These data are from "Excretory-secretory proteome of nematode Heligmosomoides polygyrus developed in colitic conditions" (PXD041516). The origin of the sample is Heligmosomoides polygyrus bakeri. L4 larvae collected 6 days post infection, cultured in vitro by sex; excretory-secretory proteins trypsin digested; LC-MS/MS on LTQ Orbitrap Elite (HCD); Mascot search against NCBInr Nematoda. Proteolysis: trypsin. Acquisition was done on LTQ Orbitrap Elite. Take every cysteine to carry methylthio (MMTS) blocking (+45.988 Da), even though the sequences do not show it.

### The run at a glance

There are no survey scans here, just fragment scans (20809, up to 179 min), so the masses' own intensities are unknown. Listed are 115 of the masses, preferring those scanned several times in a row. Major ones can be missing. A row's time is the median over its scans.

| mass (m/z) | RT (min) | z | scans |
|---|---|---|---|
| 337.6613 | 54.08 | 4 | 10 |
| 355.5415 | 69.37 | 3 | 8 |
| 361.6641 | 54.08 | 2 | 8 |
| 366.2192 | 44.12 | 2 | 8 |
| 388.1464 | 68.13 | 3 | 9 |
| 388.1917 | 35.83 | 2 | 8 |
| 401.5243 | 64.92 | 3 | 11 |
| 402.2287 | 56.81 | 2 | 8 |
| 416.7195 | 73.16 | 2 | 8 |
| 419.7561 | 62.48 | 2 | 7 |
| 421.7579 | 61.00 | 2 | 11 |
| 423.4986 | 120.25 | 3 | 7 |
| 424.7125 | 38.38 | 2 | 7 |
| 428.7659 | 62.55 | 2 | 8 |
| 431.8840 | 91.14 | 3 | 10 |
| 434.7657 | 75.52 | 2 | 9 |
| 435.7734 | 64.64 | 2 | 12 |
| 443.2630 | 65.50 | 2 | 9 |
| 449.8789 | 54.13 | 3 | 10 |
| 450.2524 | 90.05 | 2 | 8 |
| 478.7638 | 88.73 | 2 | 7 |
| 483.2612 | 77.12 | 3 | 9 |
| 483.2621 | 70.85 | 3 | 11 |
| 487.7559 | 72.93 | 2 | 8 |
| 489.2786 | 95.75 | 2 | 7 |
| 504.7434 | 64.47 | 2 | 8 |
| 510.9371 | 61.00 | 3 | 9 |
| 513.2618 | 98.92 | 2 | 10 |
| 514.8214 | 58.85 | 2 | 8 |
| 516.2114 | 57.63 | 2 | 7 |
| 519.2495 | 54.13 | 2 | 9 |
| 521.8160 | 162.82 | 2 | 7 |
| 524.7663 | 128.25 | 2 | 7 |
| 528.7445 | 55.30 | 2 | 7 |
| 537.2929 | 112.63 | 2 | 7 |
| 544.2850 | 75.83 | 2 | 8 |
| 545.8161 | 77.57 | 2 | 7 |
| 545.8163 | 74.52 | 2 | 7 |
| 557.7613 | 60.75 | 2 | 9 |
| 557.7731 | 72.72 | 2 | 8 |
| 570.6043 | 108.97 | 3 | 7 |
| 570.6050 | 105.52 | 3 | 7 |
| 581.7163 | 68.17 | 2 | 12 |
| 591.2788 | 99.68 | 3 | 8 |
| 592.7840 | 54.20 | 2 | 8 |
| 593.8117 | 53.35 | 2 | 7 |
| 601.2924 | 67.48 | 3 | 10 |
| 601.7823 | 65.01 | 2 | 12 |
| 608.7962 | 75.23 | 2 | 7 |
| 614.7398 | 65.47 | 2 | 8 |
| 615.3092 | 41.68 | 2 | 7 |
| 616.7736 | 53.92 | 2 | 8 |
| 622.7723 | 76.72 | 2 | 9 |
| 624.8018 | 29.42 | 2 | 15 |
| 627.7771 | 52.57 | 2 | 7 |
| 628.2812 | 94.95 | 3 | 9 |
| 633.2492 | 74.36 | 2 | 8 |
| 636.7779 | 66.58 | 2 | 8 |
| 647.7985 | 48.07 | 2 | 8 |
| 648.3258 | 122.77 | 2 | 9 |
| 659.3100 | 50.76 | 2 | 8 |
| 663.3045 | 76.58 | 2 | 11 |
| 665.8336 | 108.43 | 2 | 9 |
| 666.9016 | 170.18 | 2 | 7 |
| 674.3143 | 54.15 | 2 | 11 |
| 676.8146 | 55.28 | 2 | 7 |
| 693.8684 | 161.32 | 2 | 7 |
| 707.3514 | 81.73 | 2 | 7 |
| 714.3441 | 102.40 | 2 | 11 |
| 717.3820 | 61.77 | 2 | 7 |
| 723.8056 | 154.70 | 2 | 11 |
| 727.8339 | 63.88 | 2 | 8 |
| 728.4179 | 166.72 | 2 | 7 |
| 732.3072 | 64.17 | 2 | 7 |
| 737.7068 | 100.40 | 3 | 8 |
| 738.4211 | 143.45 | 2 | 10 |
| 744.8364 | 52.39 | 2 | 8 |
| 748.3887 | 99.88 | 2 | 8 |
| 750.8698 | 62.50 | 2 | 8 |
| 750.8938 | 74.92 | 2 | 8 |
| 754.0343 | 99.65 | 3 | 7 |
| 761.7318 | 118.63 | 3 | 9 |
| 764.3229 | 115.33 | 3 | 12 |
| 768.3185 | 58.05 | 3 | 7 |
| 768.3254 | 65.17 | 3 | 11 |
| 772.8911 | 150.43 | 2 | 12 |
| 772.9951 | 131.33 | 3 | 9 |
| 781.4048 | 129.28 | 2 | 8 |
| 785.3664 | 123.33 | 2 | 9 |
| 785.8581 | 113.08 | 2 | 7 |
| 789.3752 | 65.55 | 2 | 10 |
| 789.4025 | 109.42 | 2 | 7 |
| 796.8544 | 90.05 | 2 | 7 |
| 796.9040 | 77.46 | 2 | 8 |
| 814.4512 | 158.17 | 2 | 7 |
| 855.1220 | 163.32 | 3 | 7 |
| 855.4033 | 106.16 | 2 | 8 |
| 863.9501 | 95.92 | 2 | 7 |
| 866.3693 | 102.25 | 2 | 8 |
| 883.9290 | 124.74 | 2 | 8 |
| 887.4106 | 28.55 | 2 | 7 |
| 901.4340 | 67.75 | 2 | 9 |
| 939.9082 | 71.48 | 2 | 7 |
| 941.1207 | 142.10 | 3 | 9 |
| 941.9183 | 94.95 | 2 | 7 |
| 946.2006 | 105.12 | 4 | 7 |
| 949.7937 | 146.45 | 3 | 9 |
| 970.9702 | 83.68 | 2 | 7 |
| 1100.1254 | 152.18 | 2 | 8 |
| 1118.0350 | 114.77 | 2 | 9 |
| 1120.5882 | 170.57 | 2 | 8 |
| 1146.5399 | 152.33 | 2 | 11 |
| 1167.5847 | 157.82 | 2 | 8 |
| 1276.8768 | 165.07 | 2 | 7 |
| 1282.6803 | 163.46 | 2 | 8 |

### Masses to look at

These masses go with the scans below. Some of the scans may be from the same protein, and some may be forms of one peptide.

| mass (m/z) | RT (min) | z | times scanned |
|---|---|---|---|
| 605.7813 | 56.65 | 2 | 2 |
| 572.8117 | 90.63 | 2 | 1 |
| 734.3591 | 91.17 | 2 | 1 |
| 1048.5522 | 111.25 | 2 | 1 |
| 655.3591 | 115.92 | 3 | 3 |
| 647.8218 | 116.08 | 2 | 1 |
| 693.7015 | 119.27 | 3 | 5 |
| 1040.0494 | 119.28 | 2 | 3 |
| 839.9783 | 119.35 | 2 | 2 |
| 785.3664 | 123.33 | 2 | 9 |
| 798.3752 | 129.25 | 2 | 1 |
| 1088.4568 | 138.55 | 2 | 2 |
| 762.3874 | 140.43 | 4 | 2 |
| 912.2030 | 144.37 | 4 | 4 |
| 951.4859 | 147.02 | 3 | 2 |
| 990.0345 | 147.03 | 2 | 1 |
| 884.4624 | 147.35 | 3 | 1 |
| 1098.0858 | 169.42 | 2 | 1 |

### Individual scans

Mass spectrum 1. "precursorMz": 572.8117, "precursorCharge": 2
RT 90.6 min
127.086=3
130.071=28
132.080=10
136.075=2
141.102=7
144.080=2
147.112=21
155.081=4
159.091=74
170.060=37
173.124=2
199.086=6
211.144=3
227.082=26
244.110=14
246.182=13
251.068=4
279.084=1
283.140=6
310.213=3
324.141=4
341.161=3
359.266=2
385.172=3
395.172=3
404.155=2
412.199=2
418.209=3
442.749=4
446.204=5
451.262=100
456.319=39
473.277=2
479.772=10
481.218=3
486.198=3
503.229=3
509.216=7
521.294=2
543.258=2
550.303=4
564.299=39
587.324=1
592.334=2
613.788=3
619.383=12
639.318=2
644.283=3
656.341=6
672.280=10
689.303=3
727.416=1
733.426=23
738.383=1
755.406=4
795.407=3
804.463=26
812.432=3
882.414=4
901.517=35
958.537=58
Fragment annotation:
y8^2+ 451.262
immonium W 159.091
y9 958.537
precursor-NH3^2+ 564.299
y4 456.319
y8 901.517
y7 804.463
y6 733.426
y1 147.112
b2 244.110
y2 246.182
y5 619.383
b6-NH3 672.280
y9^2+ 479.772
b5-NH3 509.216
internal-PANYPL 656.341
internal-PAN 283.140
internal-PANY 446.204
b8-NH3 882.414
internal-GP 155.081
y8-NH3^2+ 442.749
internal-PLV 310.213
internal-PL 211.144
internal-GP-CO 127.086
b3 341.161
b6 689.303
y3 359.266
immonium Y 136.075
b4 412.199
internal-YPLV 473.277
internal-PANYP 543.258
ID: WGPANYPLVK
Probability correct: 99%

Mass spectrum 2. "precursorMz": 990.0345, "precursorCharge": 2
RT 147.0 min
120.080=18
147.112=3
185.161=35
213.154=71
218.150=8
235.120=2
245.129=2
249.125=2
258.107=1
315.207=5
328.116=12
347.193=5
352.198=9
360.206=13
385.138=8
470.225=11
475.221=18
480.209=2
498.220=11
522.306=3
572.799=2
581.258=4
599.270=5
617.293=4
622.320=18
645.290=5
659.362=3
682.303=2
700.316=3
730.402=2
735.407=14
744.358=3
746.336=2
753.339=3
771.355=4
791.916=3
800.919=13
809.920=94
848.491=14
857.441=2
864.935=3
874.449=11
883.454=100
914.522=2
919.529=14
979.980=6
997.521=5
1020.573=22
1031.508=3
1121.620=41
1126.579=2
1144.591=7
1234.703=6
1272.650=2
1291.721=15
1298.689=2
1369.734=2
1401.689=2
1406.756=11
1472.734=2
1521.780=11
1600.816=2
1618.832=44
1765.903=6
Fragment annotation:
y16^2+ 883.454
y15^2+ 809.920
y15 1618.832
y10 1121.620
y9 1020.573
y5 622.320
immonium F 120.080
y12 1291.721
y6 735.407
y8 919.529
y7 848.491
y15-H2O^2+ 800.919
internal-PDD 328.116
internal-PDDGL 498.220
y14 1521.780
y13 1406.756
y16-H2O^2+ 874.449
y2 218.150
internal-PDDG 385.138
y11 1234.703
y16 1765.903
internal-PDDGLT 599.270
y3 347.193
y1 147.112
b7 744.358
internal-FP 245.129
b8 857.441
y15-H2O 1600.816
internal-QE 258.107
ID: VIFPDDGLTTALLFQEAK picked at isotope +1
Probability correct: 99%

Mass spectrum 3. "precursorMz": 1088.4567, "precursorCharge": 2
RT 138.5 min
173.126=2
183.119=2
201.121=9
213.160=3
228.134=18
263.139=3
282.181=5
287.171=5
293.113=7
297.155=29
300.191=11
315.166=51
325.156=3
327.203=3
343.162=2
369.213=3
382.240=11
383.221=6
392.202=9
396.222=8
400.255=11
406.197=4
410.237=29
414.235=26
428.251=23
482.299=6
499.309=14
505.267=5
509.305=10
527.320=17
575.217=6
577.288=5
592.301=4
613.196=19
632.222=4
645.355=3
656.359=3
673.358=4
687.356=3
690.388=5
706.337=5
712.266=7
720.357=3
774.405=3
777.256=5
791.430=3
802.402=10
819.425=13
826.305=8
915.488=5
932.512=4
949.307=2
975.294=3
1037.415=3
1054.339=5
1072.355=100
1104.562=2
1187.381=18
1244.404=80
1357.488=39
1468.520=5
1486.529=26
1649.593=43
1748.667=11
Fragment annotation:
y9 1072.355
y11 1244.404
b3 315.166
y14 1649.593
y12 1357.488
b4-H2O 410.237
b3-H2O 297.155
internal-NSLV 414.235
y13 1486.529
b4 428.251
y5 613.196
b2 228.134
y10 1187.381
b5 527.320
b7 819.425
internal-SLV 300.191
a4 400.255
y15 1748.667
b7-NH3 802.402
b5-H2O 509.305
y7 826.305
y6 712.266
internal-YE 293.113
b6 690.388
y13-H2O 1468.520
internal-LVYE 505.267
b8-NH3 915.488
y9-H2O 1054.339
internal-SLV-H2O 282.181
a3 287.171
b6-NH3 673.358
b8 932.512
internal-YEI 406.197
internal-VY 263.139
internal-LV 213.160
a7 791.430
y8 975.294
b10 1104.562
ID: LNSLVYEIGDPCNVDSDCK
Probability correct: 99%

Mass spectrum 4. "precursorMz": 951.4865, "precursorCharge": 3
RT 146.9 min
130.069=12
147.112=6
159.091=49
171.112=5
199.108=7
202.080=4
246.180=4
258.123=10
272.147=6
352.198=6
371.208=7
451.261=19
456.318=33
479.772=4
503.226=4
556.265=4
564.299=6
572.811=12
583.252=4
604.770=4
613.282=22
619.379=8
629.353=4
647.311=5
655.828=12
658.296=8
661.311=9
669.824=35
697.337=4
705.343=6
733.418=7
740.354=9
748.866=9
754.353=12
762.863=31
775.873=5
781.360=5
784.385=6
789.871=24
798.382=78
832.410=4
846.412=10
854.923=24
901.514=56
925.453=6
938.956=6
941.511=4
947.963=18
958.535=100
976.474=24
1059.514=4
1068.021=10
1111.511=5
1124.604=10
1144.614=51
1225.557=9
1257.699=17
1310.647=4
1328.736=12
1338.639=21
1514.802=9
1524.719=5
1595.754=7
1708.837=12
Against scan 1, the neutral mass is about 1707.83 Da heavier. Recurring here: scan 1's y2, y4, y5, y6, y8, y8^2+, y9 and y9^2+.
Fragment annotation:
y9 958.535
b15^2+ 798.382
y8 901.514
y10 1144.614
immonium W 159.091
b13^2+ 669.824
y4 456.318
b14^2+ 762.863
b16^2+ 854.923
b15-NH3^2+ 789.871
b18^2+ 976.474
b12^2+ 613.282
b13 1338.639
y8^2+ 451.261
b17^2+ 947.963
y11 1257.699
b14-NH3^2+ 754.353
y10^2+ 572.811
y12 1328.736
b16 1708.837
b16-NH3^2+ 846.412
internal-WA 258.123
y13 1514.802
b12 1225.557
b13-NH3^2+ 661.311
b6 658.296
y5 619.379
b15 1595.754
internal-IWA 371.208
y6 733.418
y1 147.112
b17-H2O^2+ 938.956
b9 925.453
y10-NH3^2+ 564.299
b11 1111.511
b14 1524.719
internal-GL 171.112
b12-NH3^2+ 604.770
y2 246.180
y9^2+ 479.772
b11^2+ 556.265
b2 202.080
a13 1310.647
y9-NH3 941.511
y11^2+ 629.353
ID: SNNADRPGLGENIWALWGPANYPLVK
Probability correct: 99%

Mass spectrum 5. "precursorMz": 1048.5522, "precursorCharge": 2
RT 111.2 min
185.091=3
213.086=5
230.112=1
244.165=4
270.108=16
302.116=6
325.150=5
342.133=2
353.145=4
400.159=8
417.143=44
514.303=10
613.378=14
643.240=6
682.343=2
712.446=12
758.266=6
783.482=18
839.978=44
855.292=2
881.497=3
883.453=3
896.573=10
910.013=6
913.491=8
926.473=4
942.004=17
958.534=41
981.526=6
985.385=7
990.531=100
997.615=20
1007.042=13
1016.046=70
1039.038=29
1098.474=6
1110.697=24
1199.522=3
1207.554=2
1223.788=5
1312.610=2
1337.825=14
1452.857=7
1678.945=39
Fragment annotation:
y18^2+ 990.531
precursor-CH4SO^2+ 1016.046
y15^2+ 839.978
b4 417.143
y18-CH4SO^2+ 958.534
y15 1678.945
precursor-H2O^2+ 1039.038
y10 1110.697
y9 997.615
y7 783.482
y17^2+ 942.004
b3 270.108
y5 613.378
y12 1337.825
y6 712.446
y8 896.573
y16^2+ 913.491
b9 985.385
y13 1452.857
y18-H2O^2+ 981.526
internal-PGM(ox) 302.116
b7 758.266
b6 643.240
b10 1098.474
y11 1223.788
b2 213.086
b4-CH4SO 353.145
y2 244.165
b17^2+ 926.473
b11 1199.522
y16-CH4SO^2+ 881.497
a2 185.091
b12 1312.610
internal-PEDNIL 682.343
ID: DPGM(ox)PEDNILTLAVVNRPK picked at isotope +1
Probability correct: 99%

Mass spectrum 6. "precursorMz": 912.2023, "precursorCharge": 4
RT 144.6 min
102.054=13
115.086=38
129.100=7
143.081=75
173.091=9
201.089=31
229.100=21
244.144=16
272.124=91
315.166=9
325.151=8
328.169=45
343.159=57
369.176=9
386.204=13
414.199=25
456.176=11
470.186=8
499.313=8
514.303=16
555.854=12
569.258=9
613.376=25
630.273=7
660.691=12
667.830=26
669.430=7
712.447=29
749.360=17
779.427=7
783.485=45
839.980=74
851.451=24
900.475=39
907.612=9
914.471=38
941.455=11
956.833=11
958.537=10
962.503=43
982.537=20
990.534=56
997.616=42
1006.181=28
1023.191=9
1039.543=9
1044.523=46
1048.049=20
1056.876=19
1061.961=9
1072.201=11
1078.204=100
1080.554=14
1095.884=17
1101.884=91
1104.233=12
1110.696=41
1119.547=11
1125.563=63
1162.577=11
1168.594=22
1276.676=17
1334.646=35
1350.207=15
Fragment annotation:
y28^3+ 1078.204
b3 272.124
y29^3+ 1101.884
b2 143.081
y15^2+ 839.980
y30^3+ 1125.563
b4 343.159
y18^2+ 990.534
y27^3+ 1044.523
y7 783.485
y25^3+ 962.503
y9 997.616
y10 1110.696
y24^3+ 900.475
a2 115.086
internal-AE 201.089
y6 712.447
y26^3+ 1006.181
y5 613.376
b5 414.199
y23^3+ 851.451
y19^2+ 1048.049
y23^2+ 1276.676
y24^2+ 1350.207
a5 386.204
immonium E 102.054
y18^3+ 660.691
y10^2+ 555.854
internal-PEDN 456.176
y18-CH4SO^2+ 958.537
internal-AT 173.091
y19-NH3^2+ 1039.543
a4 315.166
internal-PEDNI 569.258
y9^2+ 499.313
b4-H2O 325.151
b7 630.273
y21^3+ 779.427
ID: AAEAATDMWFSELKDPGM(ox)PEDNILTLAVVNRPK
Probability correct: 98%

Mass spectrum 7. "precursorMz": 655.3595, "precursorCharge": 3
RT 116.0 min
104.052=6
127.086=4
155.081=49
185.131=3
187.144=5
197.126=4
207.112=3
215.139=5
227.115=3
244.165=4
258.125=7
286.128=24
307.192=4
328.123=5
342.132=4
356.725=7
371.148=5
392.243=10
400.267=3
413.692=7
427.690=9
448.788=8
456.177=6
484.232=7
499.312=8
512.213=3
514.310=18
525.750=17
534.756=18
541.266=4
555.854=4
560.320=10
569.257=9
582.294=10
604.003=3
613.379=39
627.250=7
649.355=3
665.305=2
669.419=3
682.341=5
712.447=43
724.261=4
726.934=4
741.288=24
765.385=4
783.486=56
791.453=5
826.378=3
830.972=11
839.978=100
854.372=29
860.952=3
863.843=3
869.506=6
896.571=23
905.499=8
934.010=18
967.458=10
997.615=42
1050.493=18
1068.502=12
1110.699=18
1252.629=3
Compared with scan 6, this peptide measures about 1681.72 Da lighter. The peaks in common include scan 6's y5, y6, y7, y9, y9^2+, y10, y10^2+ and y15^2+.
Fragment annotation:
y15^2+ 839.978
y7 783.486
b2 155.081
y6 712.447
y9 997.615
y5 613.379
b8 854.372
b7 741.288
y8 896.571
y17^2+ 934.010
b10-H2O 1050.493
y4 514.310
y10 1110.699
b10 1068.502
y15-H2O^2+ 830.972
y15^3+ 560.320
y7^2+ 392.243
b9 967.458
internal-PEDNI 569.257
y16^2+ 905.499
y8^2+ 448.788
y9^2+ 499.312
y6^2+ 356.725
a3 258.125
b6 627.250
immonium M 104.052
y14^2+ 791.453
internal-PEDNIL 682.341
internal-LT-CO 187.144
internal-LT 215.139
y2 244.165
y13^2+ 726.934
b7-NH3 724.261
y10^2+ 555.854
a2 127.086
y5^2+ 307.192
internal-PED 342.132
b5 512.213
y12^2+ 669.419
y16^3+ 604.003
a8 826.378
y3 400.267
b12 1252.629
precursor-H2O^3+ 649.355
b16^2+ 860.952
ID: PGMPEDNILTLAVVNRPK
Probability correct: 99%

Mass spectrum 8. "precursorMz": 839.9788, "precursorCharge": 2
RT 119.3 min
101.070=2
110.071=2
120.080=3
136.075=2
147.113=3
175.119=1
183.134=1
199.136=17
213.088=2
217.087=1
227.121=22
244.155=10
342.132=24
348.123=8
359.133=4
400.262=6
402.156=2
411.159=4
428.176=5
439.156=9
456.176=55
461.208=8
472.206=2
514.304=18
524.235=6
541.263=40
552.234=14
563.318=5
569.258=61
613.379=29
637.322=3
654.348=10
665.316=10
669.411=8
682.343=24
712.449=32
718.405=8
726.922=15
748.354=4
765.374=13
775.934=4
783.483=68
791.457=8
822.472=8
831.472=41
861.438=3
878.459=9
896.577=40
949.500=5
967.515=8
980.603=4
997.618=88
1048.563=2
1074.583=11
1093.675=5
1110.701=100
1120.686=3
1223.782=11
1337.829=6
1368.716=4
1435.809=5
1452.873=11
Compared with scan 7, the neutral mass is about 285.11 Da lighter. The peaks in common include scan 7's y6, y7, y8, y9, y10, y12^2+, y13^2+ and y14^2+. Moved by the same mass: that scan's b6 to 342.132 (b3 here), b7 to 456.176 (b4 here), b8 to 569.258 (b5 here), b9 to 682.343 (b6 here), b12 to 967.515 (b9 here).
Fragment annotation:
y10 1110.701
y9 997.618
y7 783.483
b5 569.258
b4 456.176
precursor-NH3^2+ 831.472
y8 896.577
a5 541.263
y6 712.449
y5 613.379
b6 682.343
b3 342.132
y4 514.304
y13^2+ 726.922
b5-NH3 552.234
b7-H2O 765.374
y13 1452.873
y11 1223.782
b6-NH3 665.316
a6 654.348
b8-H2O 878.459
b9 967.515
y14^2+ 791.457
b13^2+ 718.405
y12^2+ 669.411
y12 1337.829
y3 400.262
b9-H2O 949.500
b13 1435.809
y10-NH3 1093.675
a4 428.176
y9-NH3 980.603
y1 147.113
b10-H2O 1048.563
internal-EDNI 472.206
ID: PEDNILTLAVVNRPK
Probability correct: 99%

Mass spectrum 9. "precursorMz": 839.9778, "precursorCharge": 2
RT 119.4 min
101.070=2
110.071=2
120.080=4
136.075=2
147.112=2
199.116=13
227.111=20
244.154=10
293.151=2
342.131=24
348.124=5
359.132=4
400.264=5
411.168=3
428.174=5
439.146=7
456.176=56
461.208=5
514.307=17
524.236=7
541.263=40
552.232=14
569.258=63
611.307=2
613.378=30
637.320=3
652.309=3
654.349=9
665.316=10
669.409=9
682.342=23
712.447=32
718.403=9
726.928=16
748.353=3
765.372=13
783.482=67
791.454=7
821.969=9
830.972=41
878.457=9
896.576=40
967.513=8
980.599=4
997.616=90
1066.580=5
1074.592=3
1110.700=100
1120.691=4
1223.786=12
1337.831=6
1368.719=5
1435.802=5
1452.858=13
Same precursor as scan 8 and at about the same time. Recurring here: that scan's y9, y10, y11, y12, y12^2+, y13, y13^2+ and y14^2+.
Fragment annotation:
y10 1110.700
y9 997.616
y7 783.482
b5 569.258
b4 456.176
precursor-H2O^2+ 830.972
y8 896.576
a5 541.263
y6 712.447
y5 613.378
b3 342.131
b6 682.342
y4 514.307
y13^2+ 726.928
b5-NH3 552.232
y13 1452.858
b7-H2O 765.372
y11 1223.786
b6-NH3 665.316
b8-H2O 878.457
a6 654.349
b13^2+ 718.403
y12^2+ 669.409
b9 967.513
y14^2+ 791.454
b4-NH3 439.146
y12 1337.831
b10 1066.580
b13 1435.802
y3 400.264
y9-NH3 980.599
y1 147.112
ID: PEDNILTLAVVNRPK
Probability correct: 99%

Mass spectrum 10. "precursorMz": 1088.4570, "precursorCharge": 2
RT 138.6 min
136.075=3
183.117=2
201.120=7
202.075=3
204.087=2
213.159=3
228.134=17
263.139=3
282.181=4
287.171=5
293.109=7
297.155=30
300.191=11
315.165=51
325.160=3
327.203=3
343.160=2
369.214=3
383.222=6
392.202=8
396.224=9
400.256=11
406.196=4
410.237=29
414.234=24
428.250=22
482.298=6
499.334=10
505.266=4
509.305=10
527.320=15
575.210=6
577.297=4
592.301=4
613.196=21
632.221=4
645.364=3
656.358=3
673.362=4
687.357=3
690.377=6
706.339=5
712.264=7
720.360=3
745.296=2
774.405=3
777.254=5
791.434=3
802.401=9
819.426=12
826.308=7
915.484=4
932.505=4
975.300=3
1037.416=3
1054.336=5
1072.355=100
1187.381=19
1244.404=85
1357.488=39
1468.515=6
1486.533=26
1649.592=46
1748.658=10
Same precursor as scan 3 and at about the same time. Recurring here: scan 3's y8, y9, y10, y11, y12, y13, y14 and y15.
Fragment annotation:
y9 1072.355
y11 1244.404
b3 315.165
y14 1649.592
y12 1357.488
b3-H2O 297.155
b4-H2O 410.237
y13 1486.533
internal-NSLV 414.234
b4 428.250
y5 613.196
y10 1187.381
b2 228.134
b5 527.320
b7 819.426
a4 400.256
internal-SLV 300.191
y15 1748.658
b5-H2O 509.305
b7-NH3 802.401
y7 826.308
y6 712.264
b6 690.377
y13-H2O 1468.515
y9-H2O 1054.336
a3 287.171
internal-SLV-H2O 282.181
b8 932.505
b8-NH3 915.484
internal-YEI 406.196
internal-LVYE 505.266
b6-NH3 673.362
internal-LV 213.159
y8 975.300
a7 791.434
internal-VY 263.139
immonium Y 136.075
ID: LNSLVYEIGDPCNVDSDCK
Probability correct: 99%

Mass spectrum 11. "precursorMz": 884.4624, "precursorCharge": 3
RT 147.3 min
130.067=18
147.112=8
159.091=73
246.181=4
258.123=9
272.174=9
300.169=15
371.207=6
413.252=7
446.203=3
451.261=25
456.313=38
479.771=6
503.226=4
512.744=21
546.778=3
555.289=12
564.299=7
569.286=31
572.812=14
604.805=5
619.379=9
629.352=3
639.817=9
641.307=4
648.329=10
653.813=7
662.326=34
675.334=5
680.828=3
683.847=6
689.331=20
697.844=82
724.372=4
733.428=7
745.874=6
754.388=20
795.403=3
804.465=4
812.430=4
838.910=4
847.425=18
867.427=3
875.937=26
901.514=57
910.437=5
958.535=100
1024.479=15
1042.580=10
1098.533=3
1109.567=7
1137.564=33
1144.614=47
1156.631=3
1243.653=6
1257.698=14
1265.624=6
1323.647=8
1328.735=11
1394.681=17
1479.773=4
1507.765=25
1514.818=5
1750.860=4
Against scan 4, the neutral mass is about 201.07 Da lighter. The peaks in common include that scan's y9, y9^2+, y10, y10^2+, y11, y11^2+, y12 and y13. Shifted by that mass, divided by the ion's charge: that scan's b9 to 724.372 (b7 here), b11 to 910.437 (b9 here), b12 to 1024.479 (b10 here), b12^2+ to 512.744 (b10^2+ here), b13 to 1137.564 (b11 here).
Fragment annotation:
y9 958.535
b13^2+ 697.844
immonium W 159.091
y8 901.514
y10 1144.614
b12^2+ 662.326
b11 1137.564
b11^2+ 569.286
b16^2+ 875.937
y8^2+ 451.261
b14 1507.765
b10^2+ 512.744
b14^2+ 754.388
b13-NH3^2+ 689.331
b15^2+ 847.425
b13 1394.681
internal-IW 300.169
b10 1024.479
y11 1257.698
y10^2+ 572.812
y12 1328.735
internal-IW-CO 272.174
y5 619.379
internal-WA 258.123
y1 147.112
b12 1323.647
y10-NH3^2+ 564.299
a11 1109.567
b12-NH3^2+ 653.813
y6 733.428
b14-NH3^2+ 745.874
internal-IWA 371.207
y9^2+ 479.771
b9 910.437
y13 1514.818
y2 246.181
a14 1479.773
b7 724.372
b15-NH3^2+ 838.910
y7 804.465
b16 1750.860
b20^2+ 1098.533
b16-NH3^2+ 867.427
internal-PANY 446.203
y11^2+ 629.352
ID: NADRPGLGENIWALWGPANYPLVK
Probability correct: 99%

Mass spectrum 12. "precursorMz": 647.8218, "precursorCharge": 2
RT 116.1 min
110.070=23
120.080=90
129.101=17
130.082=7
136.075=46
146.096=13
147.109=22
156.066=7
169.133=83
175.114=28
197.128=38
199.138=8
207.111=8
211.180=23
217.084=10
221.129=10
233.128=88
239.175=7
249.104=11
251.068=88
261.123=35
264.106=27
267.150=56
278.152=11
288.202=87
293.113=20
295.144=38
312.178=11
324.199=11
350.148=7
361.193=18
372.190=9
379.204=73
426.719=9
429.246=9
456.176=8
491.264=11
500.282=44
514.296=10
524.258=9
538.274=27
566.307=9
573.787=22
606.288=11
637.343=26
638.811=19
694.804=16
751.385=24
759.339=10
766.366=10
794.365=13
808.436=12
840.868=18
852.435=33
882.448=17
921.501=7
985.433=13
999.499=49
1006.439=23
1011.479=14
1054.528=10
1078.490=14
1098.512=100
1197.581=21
Fragment annotation:
y9 1098.512
a2 169.133
immonium Y 136.075
b2 197.128
y2-NH3 261.123
y10 1197.581
precursor-H2O^2+ 638.811
y1-H2O 129.101
y8 1011.479
y4 491.264
y2 278.152
y5 606.288
ID: PVSEYLDNVMK
Probability correct: 98%
Probably co-isolated: FFFTNHPDLR, charge 2, m/z 647.32; its peaks: y2 288.202, b2 295.144, y4 500.282, y5 637.343, y6 751.385, b6 794.365, y7 852.435, y8 999.499, b8 1006.439

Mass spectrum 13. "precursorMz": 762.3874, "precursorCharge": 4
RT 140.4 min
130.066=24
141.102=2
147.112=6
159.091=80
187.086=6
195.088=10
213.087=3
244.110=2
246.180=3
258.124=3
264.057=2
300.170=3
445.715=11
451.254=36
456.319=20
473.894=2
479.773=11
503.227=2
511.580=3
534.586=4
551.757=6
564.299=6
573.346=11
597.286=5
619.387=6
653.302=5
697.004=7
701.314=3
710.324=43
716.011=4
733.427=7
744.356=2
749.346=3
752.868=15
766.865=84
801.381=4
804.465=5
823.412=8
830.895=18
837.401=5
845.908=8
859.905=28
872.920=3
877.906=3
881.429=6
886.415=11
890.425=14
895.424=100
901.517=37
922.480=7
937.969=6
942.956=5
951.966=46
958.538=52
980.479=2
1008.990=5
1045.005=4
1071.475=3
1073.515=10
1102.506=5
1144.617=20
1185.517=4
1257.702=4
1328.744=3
Compared with scan 4, the neutral mass is about 194.08 Da heavier. Shared peaks include that scan's y5, y6, y8, y9, y9^2+, y10, y11 and y12. Moved by the same mass, divided by the ion's charge: that scan's b11^2+ to 653.302 (b13^2+ here), b12^2+ to 710.324 (b14^2+ here), b13^2+ to 766.865 (b15^2+ here), b14^2+ to 859.905 (b16^2+ here), b15^2+ to 895.424 (b17^2+ here).
Fragment annotation:
b17^2+ 895.424
b15^2+ 766.865
immonium W 159.091
y9 958.538
b18^2+ 951.966
b14^2+ 710.324
y8 901.517
b16^2+ 859.905
y4 456.319
y10 1144.617
y9^2+ 479.773
b17-H2O^2+ 886.415
b2 195.088
b20^2+ 1073.515
y25^3+ 922.480
y6 733.427
b19^3+ 697.004
y10-NH3^2+ 564.299
b11-NH3^2+ 551.757
y5 619.387
y1 147.112
b13^2+ 653.302
b11-NH3 1102.506
y7 804.465
b18-H2O^2+ 942.956
b17^3+ 597.286
b19^2+ 1045.005
b20^3+ 716.011
y11 1257.702
b14-H2O^2+ 701.314
internal-IW 300.170
y2 246.180
b15^3+ 511.580
internal-WA 258.124
y12 1328.744
internal-WG 244.110
ID: GHSNNADRPGLGENIWALWGPANYPLVK
Probability correct: 99%

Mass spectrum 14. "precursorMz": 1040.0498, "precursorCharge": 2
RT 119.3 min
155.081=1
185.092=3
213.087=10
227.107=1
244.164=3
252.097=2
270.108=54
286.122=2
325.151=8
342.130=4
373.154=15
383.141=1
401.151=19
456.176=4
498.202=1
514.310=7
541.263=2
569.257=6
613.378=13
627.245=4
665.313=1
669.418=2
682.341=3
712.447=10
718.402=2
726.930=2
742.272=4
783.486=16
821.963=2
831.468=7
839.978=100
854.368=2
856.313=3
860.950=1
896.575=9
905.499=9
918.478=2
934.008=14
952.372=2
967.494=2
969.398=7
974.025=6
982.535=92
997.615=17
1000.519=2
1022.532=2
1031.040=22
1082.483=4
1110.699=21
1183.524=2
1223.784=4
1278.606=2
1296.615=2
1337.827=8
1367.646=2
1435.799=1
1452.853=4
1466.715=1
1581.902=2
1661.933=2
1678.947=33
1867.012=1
Compared with scan 7, this peptide measures about 115.03 Da heavier. Recurring here: scan 7's y8, y9, y10, y12^2+, y13^2+, y15^2+, y16^2+ and y17^2+. Shifted by that mass: that scan's b2 to 270.108 (b3 here), b5 to 627.245 (b6 here), b6 to 742.272 (b7 here), b7 to 856.313 (b8 here), b8 to 969.398 (b9 here).
Fragment annotation:
y15^2+ 839.978
y18^2+ 982.535
b3 270.108
y15 1678.947
precursor-H2O^2+ 1031.040
y10 1110.699
b4 401.151
y9 997.615
y7 783.486
a4 373.154
y17^2+ 934.008
y5 613.378
b2 213.087
y6 712.447
y16^2+ 905.499
y8 896.575
y12 1337.827
y4 514.310
y15-NH3^2+ 831.468
b9 969.398
internal-PEDNI 569.257
y18-NH3^2+ 974.025
y13 1452.853
b6 627.245
y11 1223.784
internal-PED 342.130
internal-PEDN 456.176
b10 1082.483
b7 742.272
b8 856.313
y2 244.164
internal-PEDNIL 682.341
a2 185.092
b3-H2O 252.097
y14 1581.902
b17^2+ 918.478
y13^2+ 726.930
internal-PGM 286.122
b11 1183.524
y15-NH3 1661.933
b13 1367.646
b9-NH3 952.372
y12^2+ 669.418
b12 1296.615
b12-H2O 1278.606
b4-H2O 383.141
b5 498.202
b14 1466.715
internal-PG 155.081
y17 1867.012
ID: DPGMPEDNILTLAVVNRPK
Probability correct: 99%

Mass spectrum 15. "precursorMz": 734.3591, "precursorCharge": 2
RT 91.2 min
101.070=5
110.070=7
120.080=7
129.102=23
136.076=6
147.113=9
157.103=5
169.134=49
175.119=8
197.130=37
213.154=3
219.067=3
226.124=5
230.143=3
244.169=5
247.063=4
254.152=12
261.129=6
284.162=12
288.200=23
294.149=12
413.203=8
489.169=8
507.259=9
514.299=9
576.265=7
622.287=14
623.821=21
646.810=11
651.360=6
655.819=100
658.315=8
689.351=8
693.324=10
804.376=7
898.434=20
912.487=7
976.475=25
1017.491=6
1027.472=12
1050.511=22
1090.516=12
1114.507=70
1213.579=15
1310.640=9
Fragment annotation:
y11^2+ 655.819
y9 1114.507
internal-VP-CO 169.134
internal-VP 197.130
a2 129.102
y9-CH4SO 1050.511
y11-CH4SO^2+ 623.821
y7 898.434
y10 1213.579
y5 622.287
internal-PVS 284.162
y2 294.149
b3 254.152
y8 1027.472
y11-H2O^2+ 646.810
y1 147.113
y4 507.259
y11 1310.640
internal-PVSE 413.203
internal-PVSEYL 689.351
internal-PVSEY 576.265
immonium Y 136.076
ID: GVPVSEYLDNVM(ox)K picked at isotope +1
Probability correct: 90%

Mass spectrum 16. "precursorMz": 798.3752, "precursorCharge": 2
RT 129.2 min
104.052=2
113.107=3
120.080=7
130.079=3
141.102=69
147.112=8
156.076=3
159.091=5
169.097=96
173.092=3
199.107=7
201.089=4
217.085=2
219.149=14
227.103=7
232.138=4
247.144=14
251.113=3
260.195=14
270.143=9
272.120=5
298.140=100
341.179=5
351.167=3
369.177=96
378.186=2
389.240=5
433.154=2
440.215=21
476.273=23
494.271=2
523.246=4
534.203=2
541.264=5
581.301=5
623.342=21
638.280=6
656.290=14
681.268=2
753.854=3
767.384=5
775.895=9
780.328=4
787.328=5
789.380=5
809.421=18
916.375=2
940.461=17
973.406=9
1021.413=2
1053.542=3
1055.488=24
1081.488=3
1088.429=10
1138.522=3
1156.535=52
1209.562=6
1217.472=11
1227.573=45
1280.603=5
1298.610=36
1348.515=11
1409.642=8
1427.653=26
Fragment annotation:
b3 298.140
b4 369.177
b2 169.097
a2 141.102
y9 1156.535
y10 1227.573
y11 1298.610
y12 1427.653
y8 1055.488
y4 476.273
b5 440.215
y5 623.342
y6 809.421
y7 940.461
b7 656.290
y2 260.195
b9 973.406
a3 270.143
y1 147.112
y12-H2O 1409.642
immonium F 120.080
b7-H2O 638.280
y10-H2O 1209.562
immonium W 159.091
b6 541.264
b8 787.328
y3 389.240
a4 341.179
y11-H2O 1280.603
internal-AE 201.089
b6-H2O 523.246
b4-H2O 351.167
y9-H2O 1138.522
internal-AT 173.092
immonium M 104.052
internal-DMW 433.154
internal-TDMW 534.203
ID: (+26)-AAEAATDMWFSELK
Probability correct: 90%

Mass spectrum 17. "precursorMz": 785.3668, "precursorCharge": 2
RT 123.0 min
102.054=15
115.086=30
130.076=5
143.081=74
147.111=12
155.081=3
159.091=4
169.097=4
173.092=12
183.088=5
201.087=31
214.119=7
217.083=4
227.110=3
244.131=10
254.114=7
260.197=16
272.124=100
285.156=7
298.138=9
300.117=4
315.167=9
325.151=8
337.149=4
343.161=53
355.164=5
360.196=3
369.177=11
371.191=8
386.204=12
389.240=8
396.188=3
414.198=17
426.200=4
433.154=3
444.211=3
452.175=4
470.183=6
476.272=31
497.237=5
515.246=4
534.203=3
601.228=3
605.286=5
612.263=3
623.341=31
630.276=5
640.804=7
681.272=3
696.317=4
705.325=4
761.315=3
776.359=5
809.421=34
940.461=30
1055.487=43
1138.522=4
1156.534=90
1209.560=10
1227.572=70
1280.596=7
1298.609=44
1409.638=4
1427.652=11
Against scan 16, this peptide measures about 26.02 Da lighter. The peaks in common include that scan's y5, y6, y7, y8, y9, y10, y11 and y12. Moved by the same mass: scan 16's b2 to 143.081, b3 to 272.124, b4 to 343.161, b5 to 414.198, b6 to 515.246.
Fragment annotation:
b3 272.124
y9 1156.534
b2 143.081
y10 1227.572
b4 343.161
y11 1298.609
y8 1055.487
y6 809.421
y4 476.272
internal-AE 201.087
y5 623.341
y7 940.461
a2 115.086
b5 414.198
y2 260.197
immonium E 102.054
a5 386.204
y1 147.111
internal-AT 173.092
y12 1427.652
y10-H2O 1209.560
a3 244.131
a4 315.167
y3 389.240
b4-H2O 325.151
y11-H2O^2+ 640.804
b3-H2O 254.114
y11-H2O 1280.596
precursor-H2O^2+ 776.359
y10-H2O^2+ 605.286
b7 630.276
b6-H2O 497.237
b6 515.246
y9-H2O 1138.522
y12-H2O 1409.638
internal-TD 217.083
y12-H2O^2+ 705.325
immonium W 159.091
b7-H2O 612.263
b8 761.315
internal-TDMW 534.203
internal-AT-H2O 155.081
b5-H2O 396.188
internal-DMW 433.154
ID: AAEAATDMWFSELK
Probability correct: 99%

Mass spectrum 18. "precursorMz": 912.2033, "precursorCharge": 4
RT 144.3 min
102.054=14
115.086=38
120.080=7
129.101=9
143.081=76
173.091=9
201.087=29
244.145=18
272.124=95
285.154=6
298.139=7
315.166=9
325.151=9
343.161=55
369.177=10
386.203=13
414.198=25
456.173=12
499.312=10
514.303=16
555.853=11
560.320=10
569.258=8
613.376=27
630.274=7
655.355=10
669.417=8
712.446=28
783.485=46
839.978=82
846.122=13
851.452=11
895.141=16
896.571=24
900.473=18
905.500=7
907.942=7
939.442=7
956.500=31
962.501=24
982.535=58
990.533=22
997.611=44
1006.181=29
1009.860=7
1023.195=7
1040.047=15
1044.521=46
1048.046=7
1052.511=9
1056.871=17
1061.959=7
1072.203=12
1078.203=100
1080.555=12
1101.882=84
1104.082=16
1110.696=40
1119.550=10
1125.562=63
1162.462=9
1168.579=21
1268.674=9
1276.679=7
The same precursor as scan 6 and at about the same time. A modification may sit on another residue here, which would move the fragments between the two sites. Shared peaks include that scan's y10, y10^2+, y15^2+, y26^3+, y27^3+, y28^3+, y29^3+ and y30^3+.
Fragment annotation:
y28^3+ 1078.203
b3 272.124
y29^3+ 1101.882
y15^2+ 839.978
b2 143.081
y30^3+ 1125.562
y18^2+ 982.535
b4 343.161
y27^3+ 1044.521
y7 783.485
y9 997.611
y10 1110.696
a2 115.086
y26^3+ 1006.181
internal-AE 201.087
y6 712.446
y5 613.376
b5 414.198
y8 896.571
y31^3+ 1168.579
y24^3+ 895.141
y19^2+ 1040.047
immonium E 102.054
y23^3+ 846.122
a5 386.203
internal-PEDN 456.173
y10^2+ 555.853
y9^2+ 499.312
y18^3+ 655.355
y15^3+ 560.320
y23^2+ 1268.674
a4 315.166
internal-AT 173.091
y1-H2O 129.101
b4-H2O 325.151
internal-PEDNI 569.258
y12^2+ 669.417
precursor-NH3^4+ 907.942
b7 630.274
y16^2+ 905.500
immonium F 120.080
ID: AAEAATDM(ox)WFSELKDPGMPEDNILTLAVVNRPK
Probability correct: 98%

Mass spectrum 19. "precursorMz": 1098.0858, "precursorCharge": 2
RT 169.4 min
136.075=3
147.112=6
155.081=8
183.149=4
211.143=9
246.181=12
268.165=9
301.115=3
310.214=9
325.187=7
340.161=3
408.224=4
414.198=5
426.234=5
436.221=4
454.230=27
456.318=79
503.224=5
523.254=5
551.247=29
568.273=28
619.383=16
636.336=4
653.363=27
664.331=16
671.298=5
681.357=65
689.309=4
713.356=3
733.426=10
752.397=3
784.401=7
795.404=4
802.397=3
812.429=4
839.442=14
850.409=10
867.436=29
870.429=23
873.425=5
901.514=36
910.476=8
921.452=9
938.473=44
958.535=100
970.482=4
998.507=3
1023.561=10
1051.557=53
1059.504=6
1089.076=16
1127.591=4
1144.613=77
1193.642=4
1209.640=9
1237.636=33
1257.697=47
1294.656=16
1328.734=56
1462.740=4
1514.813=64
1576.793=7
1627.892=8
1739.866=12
Relative to scan 11, the neutral mass is about 456.21 Da lighter. Recurring here: that scan's y5, y6, y8, y9, y10, y11, y12 and y13. Shifted by that mass: that scan's b7 to 268.165 (b3 here), b9 to 454.230 (b5 here), b10 to 568.273 (b6 here), b11 to 681.357 (b7 here), b12 to 867.436 (b8 here).
Fragment annotation:
y9 958.535
y4 456.318
y10 1144.613
b7 681.357
y13 1514.813
y12 1328.734
b10 1051.557
y11 1257.697
b9 938.473
y8 901.514
b11 1237.636
b6-NH3 551.247
b8 867.436
b6 568.273
a7 653.363
b5 454.230
b12 1294.656
y5 619.383
precursor-H2O^2+ 1089.076
b7-NH3 664.331
a8 839.442
b16 1739.866
y2 246.181
y6 733.426
a10 1023.561
b8-NH3 850.409
internal-PL 211.143
b3 268.165
b9-NH3 921.452
a11 1209.640
internal-PLV 310.214
b2 155.081
y14 1627.892
a9 910.476
b4 325.187
b15 1576.793
y1 147.112
internal-LGEN 414.198
a5 426.234
b14 1462.740
internal-PL-CO 183.149
y10-NH3 1127.591
b5-H2O 436.221
internal-GEN 301.115
internal-GPAN 340.161
immonium Y 136.075
ID: PGLGENIWALWGPANYPLVK
Probability correct: 99%

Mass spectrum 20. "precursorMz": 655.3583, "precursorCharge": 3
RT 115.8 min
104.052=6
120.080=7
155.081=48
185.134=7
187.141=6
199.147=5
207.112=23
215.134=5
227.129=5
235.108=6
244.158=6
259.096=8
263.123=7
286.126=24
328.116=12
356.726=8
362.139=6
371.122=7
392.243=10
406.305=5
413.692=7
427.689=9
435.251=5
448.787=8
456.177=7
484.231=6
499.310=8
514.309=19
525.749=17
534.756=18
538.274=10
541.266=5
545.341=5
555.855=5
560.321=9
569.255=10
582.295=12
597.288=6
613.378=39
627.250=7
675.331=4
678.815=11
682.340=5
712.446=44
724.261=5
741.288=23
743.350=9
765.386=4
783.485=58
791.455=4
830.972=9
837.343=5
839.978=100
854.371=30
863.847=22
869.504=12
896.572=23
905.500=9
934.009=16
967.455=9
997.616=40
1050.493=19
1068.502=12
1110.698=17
The same precursor as scan 7 and at about the same time. Recurring here: scan 7's y9^2+, y10, y10^2+, y14^2+, y15^2+, y15^3+, y16^2+ and y17^2+.
Fragment annotation:
y15^2+ 839.978
y7 783.485
b2 155.081
y6 712.446
y9 997.616
y5 613.378
b8 854.371
b3 286.126
b7 741.288
y8 896.572
y4 514.309
b10-H2O 1050.493
y10 1110.698
y17^2+ 934.009
b10 1068.502
internal-PEDNI 569.255
y7^2+ 392.243
b9 967.455
y15-H2O^2+ 830.972
y15^3+ 560.321
y16^2+ 905.500
y8^2+ 448.787
y6^2+ 356.726
y9^2+ 499.310
b6 627.250
immonium M 104.052
internal-PEDNIL 682.340
y10^2+ 555.855
b8-NH3 837.343
b7-NH3 724.261
y14^2+ 791.455
ID: PGMPEDNILTLAVVNRPK
Probability correct: 99%

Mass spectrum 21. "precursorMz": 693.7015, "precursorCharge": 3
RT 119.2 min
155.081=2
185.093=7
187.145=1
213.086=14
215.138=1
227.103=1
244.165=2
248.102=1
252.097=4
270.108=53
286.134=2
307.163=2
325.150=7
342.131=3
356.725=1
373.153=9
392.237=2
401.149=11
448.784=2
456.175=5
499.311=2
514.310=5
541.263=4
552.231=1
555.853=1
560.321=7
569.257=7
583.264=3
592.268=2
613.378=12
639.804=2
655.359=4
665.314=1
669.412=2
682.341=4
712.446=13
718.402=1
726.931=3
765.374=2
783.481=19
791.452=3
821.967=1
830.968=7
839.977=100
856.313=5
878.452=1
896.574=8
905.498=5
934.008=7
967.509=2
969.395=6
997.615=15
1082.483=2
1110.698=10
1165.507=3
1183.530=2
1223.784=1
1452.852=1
The same neutral mass as scan 14, at another charge and at about the same time. Shared peaks include scan 14's y10, y11, y12^2+, y13, y13^2+, y15^2+, y16^2+ and y17^2+.
Fragment annotation:
y15^2+ 839.977
b3 270.108
y7 783.481
y9 997.615
b2 213.086
y6 712.446
y5 613.378
b4 401.149
y10 1110.698
a4 373.153
y8 896.574
y15-H2O^2+ 830.968
internal-PEDNI 569.257
y17^2+ 934.008
a2 185.093
b9 969.395
y4 514.310
b8 856.313
internal-PEDN 456.175
y16^2+ 905.498
b3-H2O 252.097
y18^3+ 655.359
internal-PEDNIL 682.341
y14^2+ 791.452
y13^2+ 726.931
internal-PED 342.131
y12^2+ 669.412
y9^2+ 499.311
y8^2+ 448.784
y2 244.165
b11 1183.530
b10 1082.483
internal-PG 155.081
y6^2+ 356.725
internal-PE 227.103
y10^2+ 555.853
y11 1223.784
internal-LT 215.138
internal-LT-CO 187.145
y13 1452.852
ID: DPGMPEDNILTLAVVNRPK
Probability correct: 99%

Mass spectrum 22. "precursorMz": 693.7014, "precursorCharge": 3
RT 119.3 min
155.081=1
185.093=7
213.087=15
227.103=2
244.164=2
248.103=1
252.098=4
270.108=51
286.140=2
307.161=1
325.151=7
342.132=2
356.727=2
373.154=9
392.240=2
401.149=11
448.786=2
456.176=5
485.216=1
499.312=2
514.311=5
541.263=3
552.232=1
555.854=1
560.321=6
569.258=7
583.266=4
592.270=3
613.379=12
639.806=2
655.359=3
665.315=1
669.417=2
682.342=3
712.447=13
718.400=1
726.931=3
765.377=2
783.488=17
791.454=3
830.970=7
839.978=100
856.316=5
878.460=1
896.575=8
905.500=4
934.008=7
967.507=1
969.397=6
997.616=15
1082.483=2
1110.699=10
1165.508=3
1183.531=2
The same precursor as scan 21 and at about the same time. Shared peaks include that scan's y10^2+, y12^2+, y13^2+, y14^2+, y15^2+, y16^2+, y17^2+ and y18^3+.
Fragment annotation:
y15^2+ 839.978
b3 270.108
y7 783.488
b2 213.087
y9 997.616
y6 712.447
y5 613.379
b4 401.149
y10 1110.699
a4 373.154
y8 896.575
y15-H2O^2+ 830.970
internal-PEDNI 569.258
y17^2+ 934.008
a2 185.093
b9 969.397
y4 514.311
b8 856.316
internal-PEDN 456.176
y16^2+ 905.500
b3-H2O 252.098
y18^3+ 655.359
internal-PEDNIL 682.342
y14^2+ 791.454
y13^2+ 726.931
internal-PED 342.132
y2 244.164
y8^2+ 448.786
y9^2+ 499.312
y12^2+ 669.417
y6^2+ 356.727
b11 1183.531
b10 1082.483
internal-PE 227.103
internal-PG 155.081
y10^2+ 555.854
ID: DPGMPEDNILTLAVVNRPK
Probability correct: 99%

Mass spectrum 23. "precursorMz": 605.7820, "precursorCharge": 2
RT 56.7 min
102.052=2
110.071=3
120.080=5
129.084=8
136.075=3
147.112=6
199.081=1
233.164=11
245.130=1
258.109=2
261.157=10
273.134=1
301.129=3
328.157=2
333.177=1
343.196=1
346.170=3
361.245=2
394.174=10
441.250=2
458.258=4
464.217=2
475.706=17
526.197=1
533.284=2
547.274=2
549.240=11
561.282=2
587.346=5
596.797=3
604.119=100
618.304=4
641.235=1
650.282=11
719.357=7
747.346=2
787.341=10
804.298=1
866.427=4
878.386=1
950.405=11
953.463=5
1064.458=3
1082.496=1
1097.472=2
Fragment annotation:
y8^2+ 475.706
a2 233.164
y9^2+ 549.240
y6 650.282
y8 950.405
y7 787.341
b2 261.157
y7^2+ 394.174
y1 147.112
immonium F 120.080
b5 618.304
immonium Y 136.075
immonium H 110.071
b9 1064.458
internal-YH 301.129
y4 464.217
a4 533.284
y9 1097.472
b4 561.282
b6 747.346
y3 333.177
b7 878.386
internal-YH-CO 273.134
ID: LFYHGEMADK
Probability correct: 99%

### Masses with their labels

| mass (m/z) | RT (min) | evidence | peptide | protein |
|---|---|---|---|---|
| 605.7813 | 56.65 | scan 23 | LFYHGEMADK | Tudor domain-containing protein (A0A183G4X1) |
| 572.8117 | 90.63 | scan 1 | WGPANYPLVK | Venom allergen/ancylostoma secreted protein-like 3 isoform 1 (G4XWX0) |
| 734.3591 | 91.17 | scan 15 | GVPVSEYLDNVM(ox)K picked at isotope +1 | Tudor domain-containing protein (A0A183G4X1) |
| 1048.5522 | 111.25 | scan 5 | DPGM(ox)PEDNILTLAVVNRPK picked at isotope +1 | Venom allergen/ancylostoma secreted protein-like 3 isoform 1 (G4XWX0) |
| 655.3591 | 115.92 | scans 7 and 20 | PGMPEDNILTLAVVNRPK | Venom allergen/ancylostoma secreted protein-like 3 isoform 1 (G4XWX0) |
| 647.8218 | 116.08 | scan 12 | PVSEYLDNVMK | Tudor domain-containing protein (A0A183G4X1) |
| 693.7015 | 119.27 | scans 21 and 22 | DPGMPEDNILTLAVVNRPK | Venom allergen/ancylostoma secreted protein-like 3 isoform 1 (G4XWX0) |
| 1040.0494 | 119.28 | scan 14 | DPGMPEDNILTLAVVNRPK | Venom allergen/ancylostoma secreted protein-like 3 isoform 1 (G4XWX0) |
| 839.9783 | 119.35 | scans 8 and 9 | PEDNILTLAVVNRPK | Venom allergen/ancylostoma secreted protein-like 3 isoform 1 (G4XWX0) |
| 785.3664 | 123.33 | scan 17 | AAEAATDMWFSELK | Venom allergen/ancylostoma secreted protein-like 3 isoform 1 (G4XWX0) |
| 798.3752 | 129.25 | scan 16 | (+26)-AAEAATDMWFSELK | Venom allergen/ancylostoma secreted protein-like 3 isoform 1 (G4XWX0) |
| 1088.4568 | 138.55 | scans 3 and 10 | LNSLVYEIGDPCNVDSDCK | Venom allergen/ancylostoma secreted protein-like 3 isoform 1 (G4XWX0) |
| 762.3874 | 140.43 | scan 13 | GHSNNADRPGLGENIWALWGPANYPLVK | Venom allergen/ancylostoma secreted protein-like 3 isoform 1 (G4XWX0) |
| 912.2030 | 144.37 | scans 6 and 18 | AAEAATDMWFSELKDPGM(ox)PEDNILTLAVVNRPK | Venom allergen/ancylostoma secreted protein-like 3 isoform 1 (G4XWX0) |
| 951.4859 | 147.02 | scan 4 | SNNADRPGLGENIWALWGPANYPLVK | Venom allergen/ancylostoma secreted protein-like 3 isoform 1 (G4XWX0) |
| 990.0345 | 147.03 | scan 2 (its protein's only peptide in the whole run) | VIFPDDGLTTALLFQEAK picked at isotope +1 | BTB domain-containing protein (A0A183FA16) (rests on one peptide) |
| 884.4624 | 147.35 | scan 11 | NADRPGLGENIWALWGPANYPLVK | Venom allergen/ancylostoma secreted protein-like 3 isoform 1 (G4XWX0) |
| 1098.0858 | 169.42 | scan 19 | PGLGENIWALWGPANYPLVK | Venom allergen/ancylostoma secreted protein-like 3 isoform 1 (G4XWX0) |

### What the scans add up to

- Scans 1, 3, 4, 5, 6, 7, 8, 9, 10, 11, 13, 14, 16, 17, 18, 19, 20, 21 and 22: 11 peptides of Venom allergen/ancylostoma secreted protein-like 3 isoform 1 (G4XWX0). These scans cover residues 320-380 and 421-439 of its 469 residues.
- Scans 12, 15 and 23: 3 peptides of Tudor domain-containing protein (A0A183G4X1). These scans cover residues 84-96 and 147-156 of its 179 residues.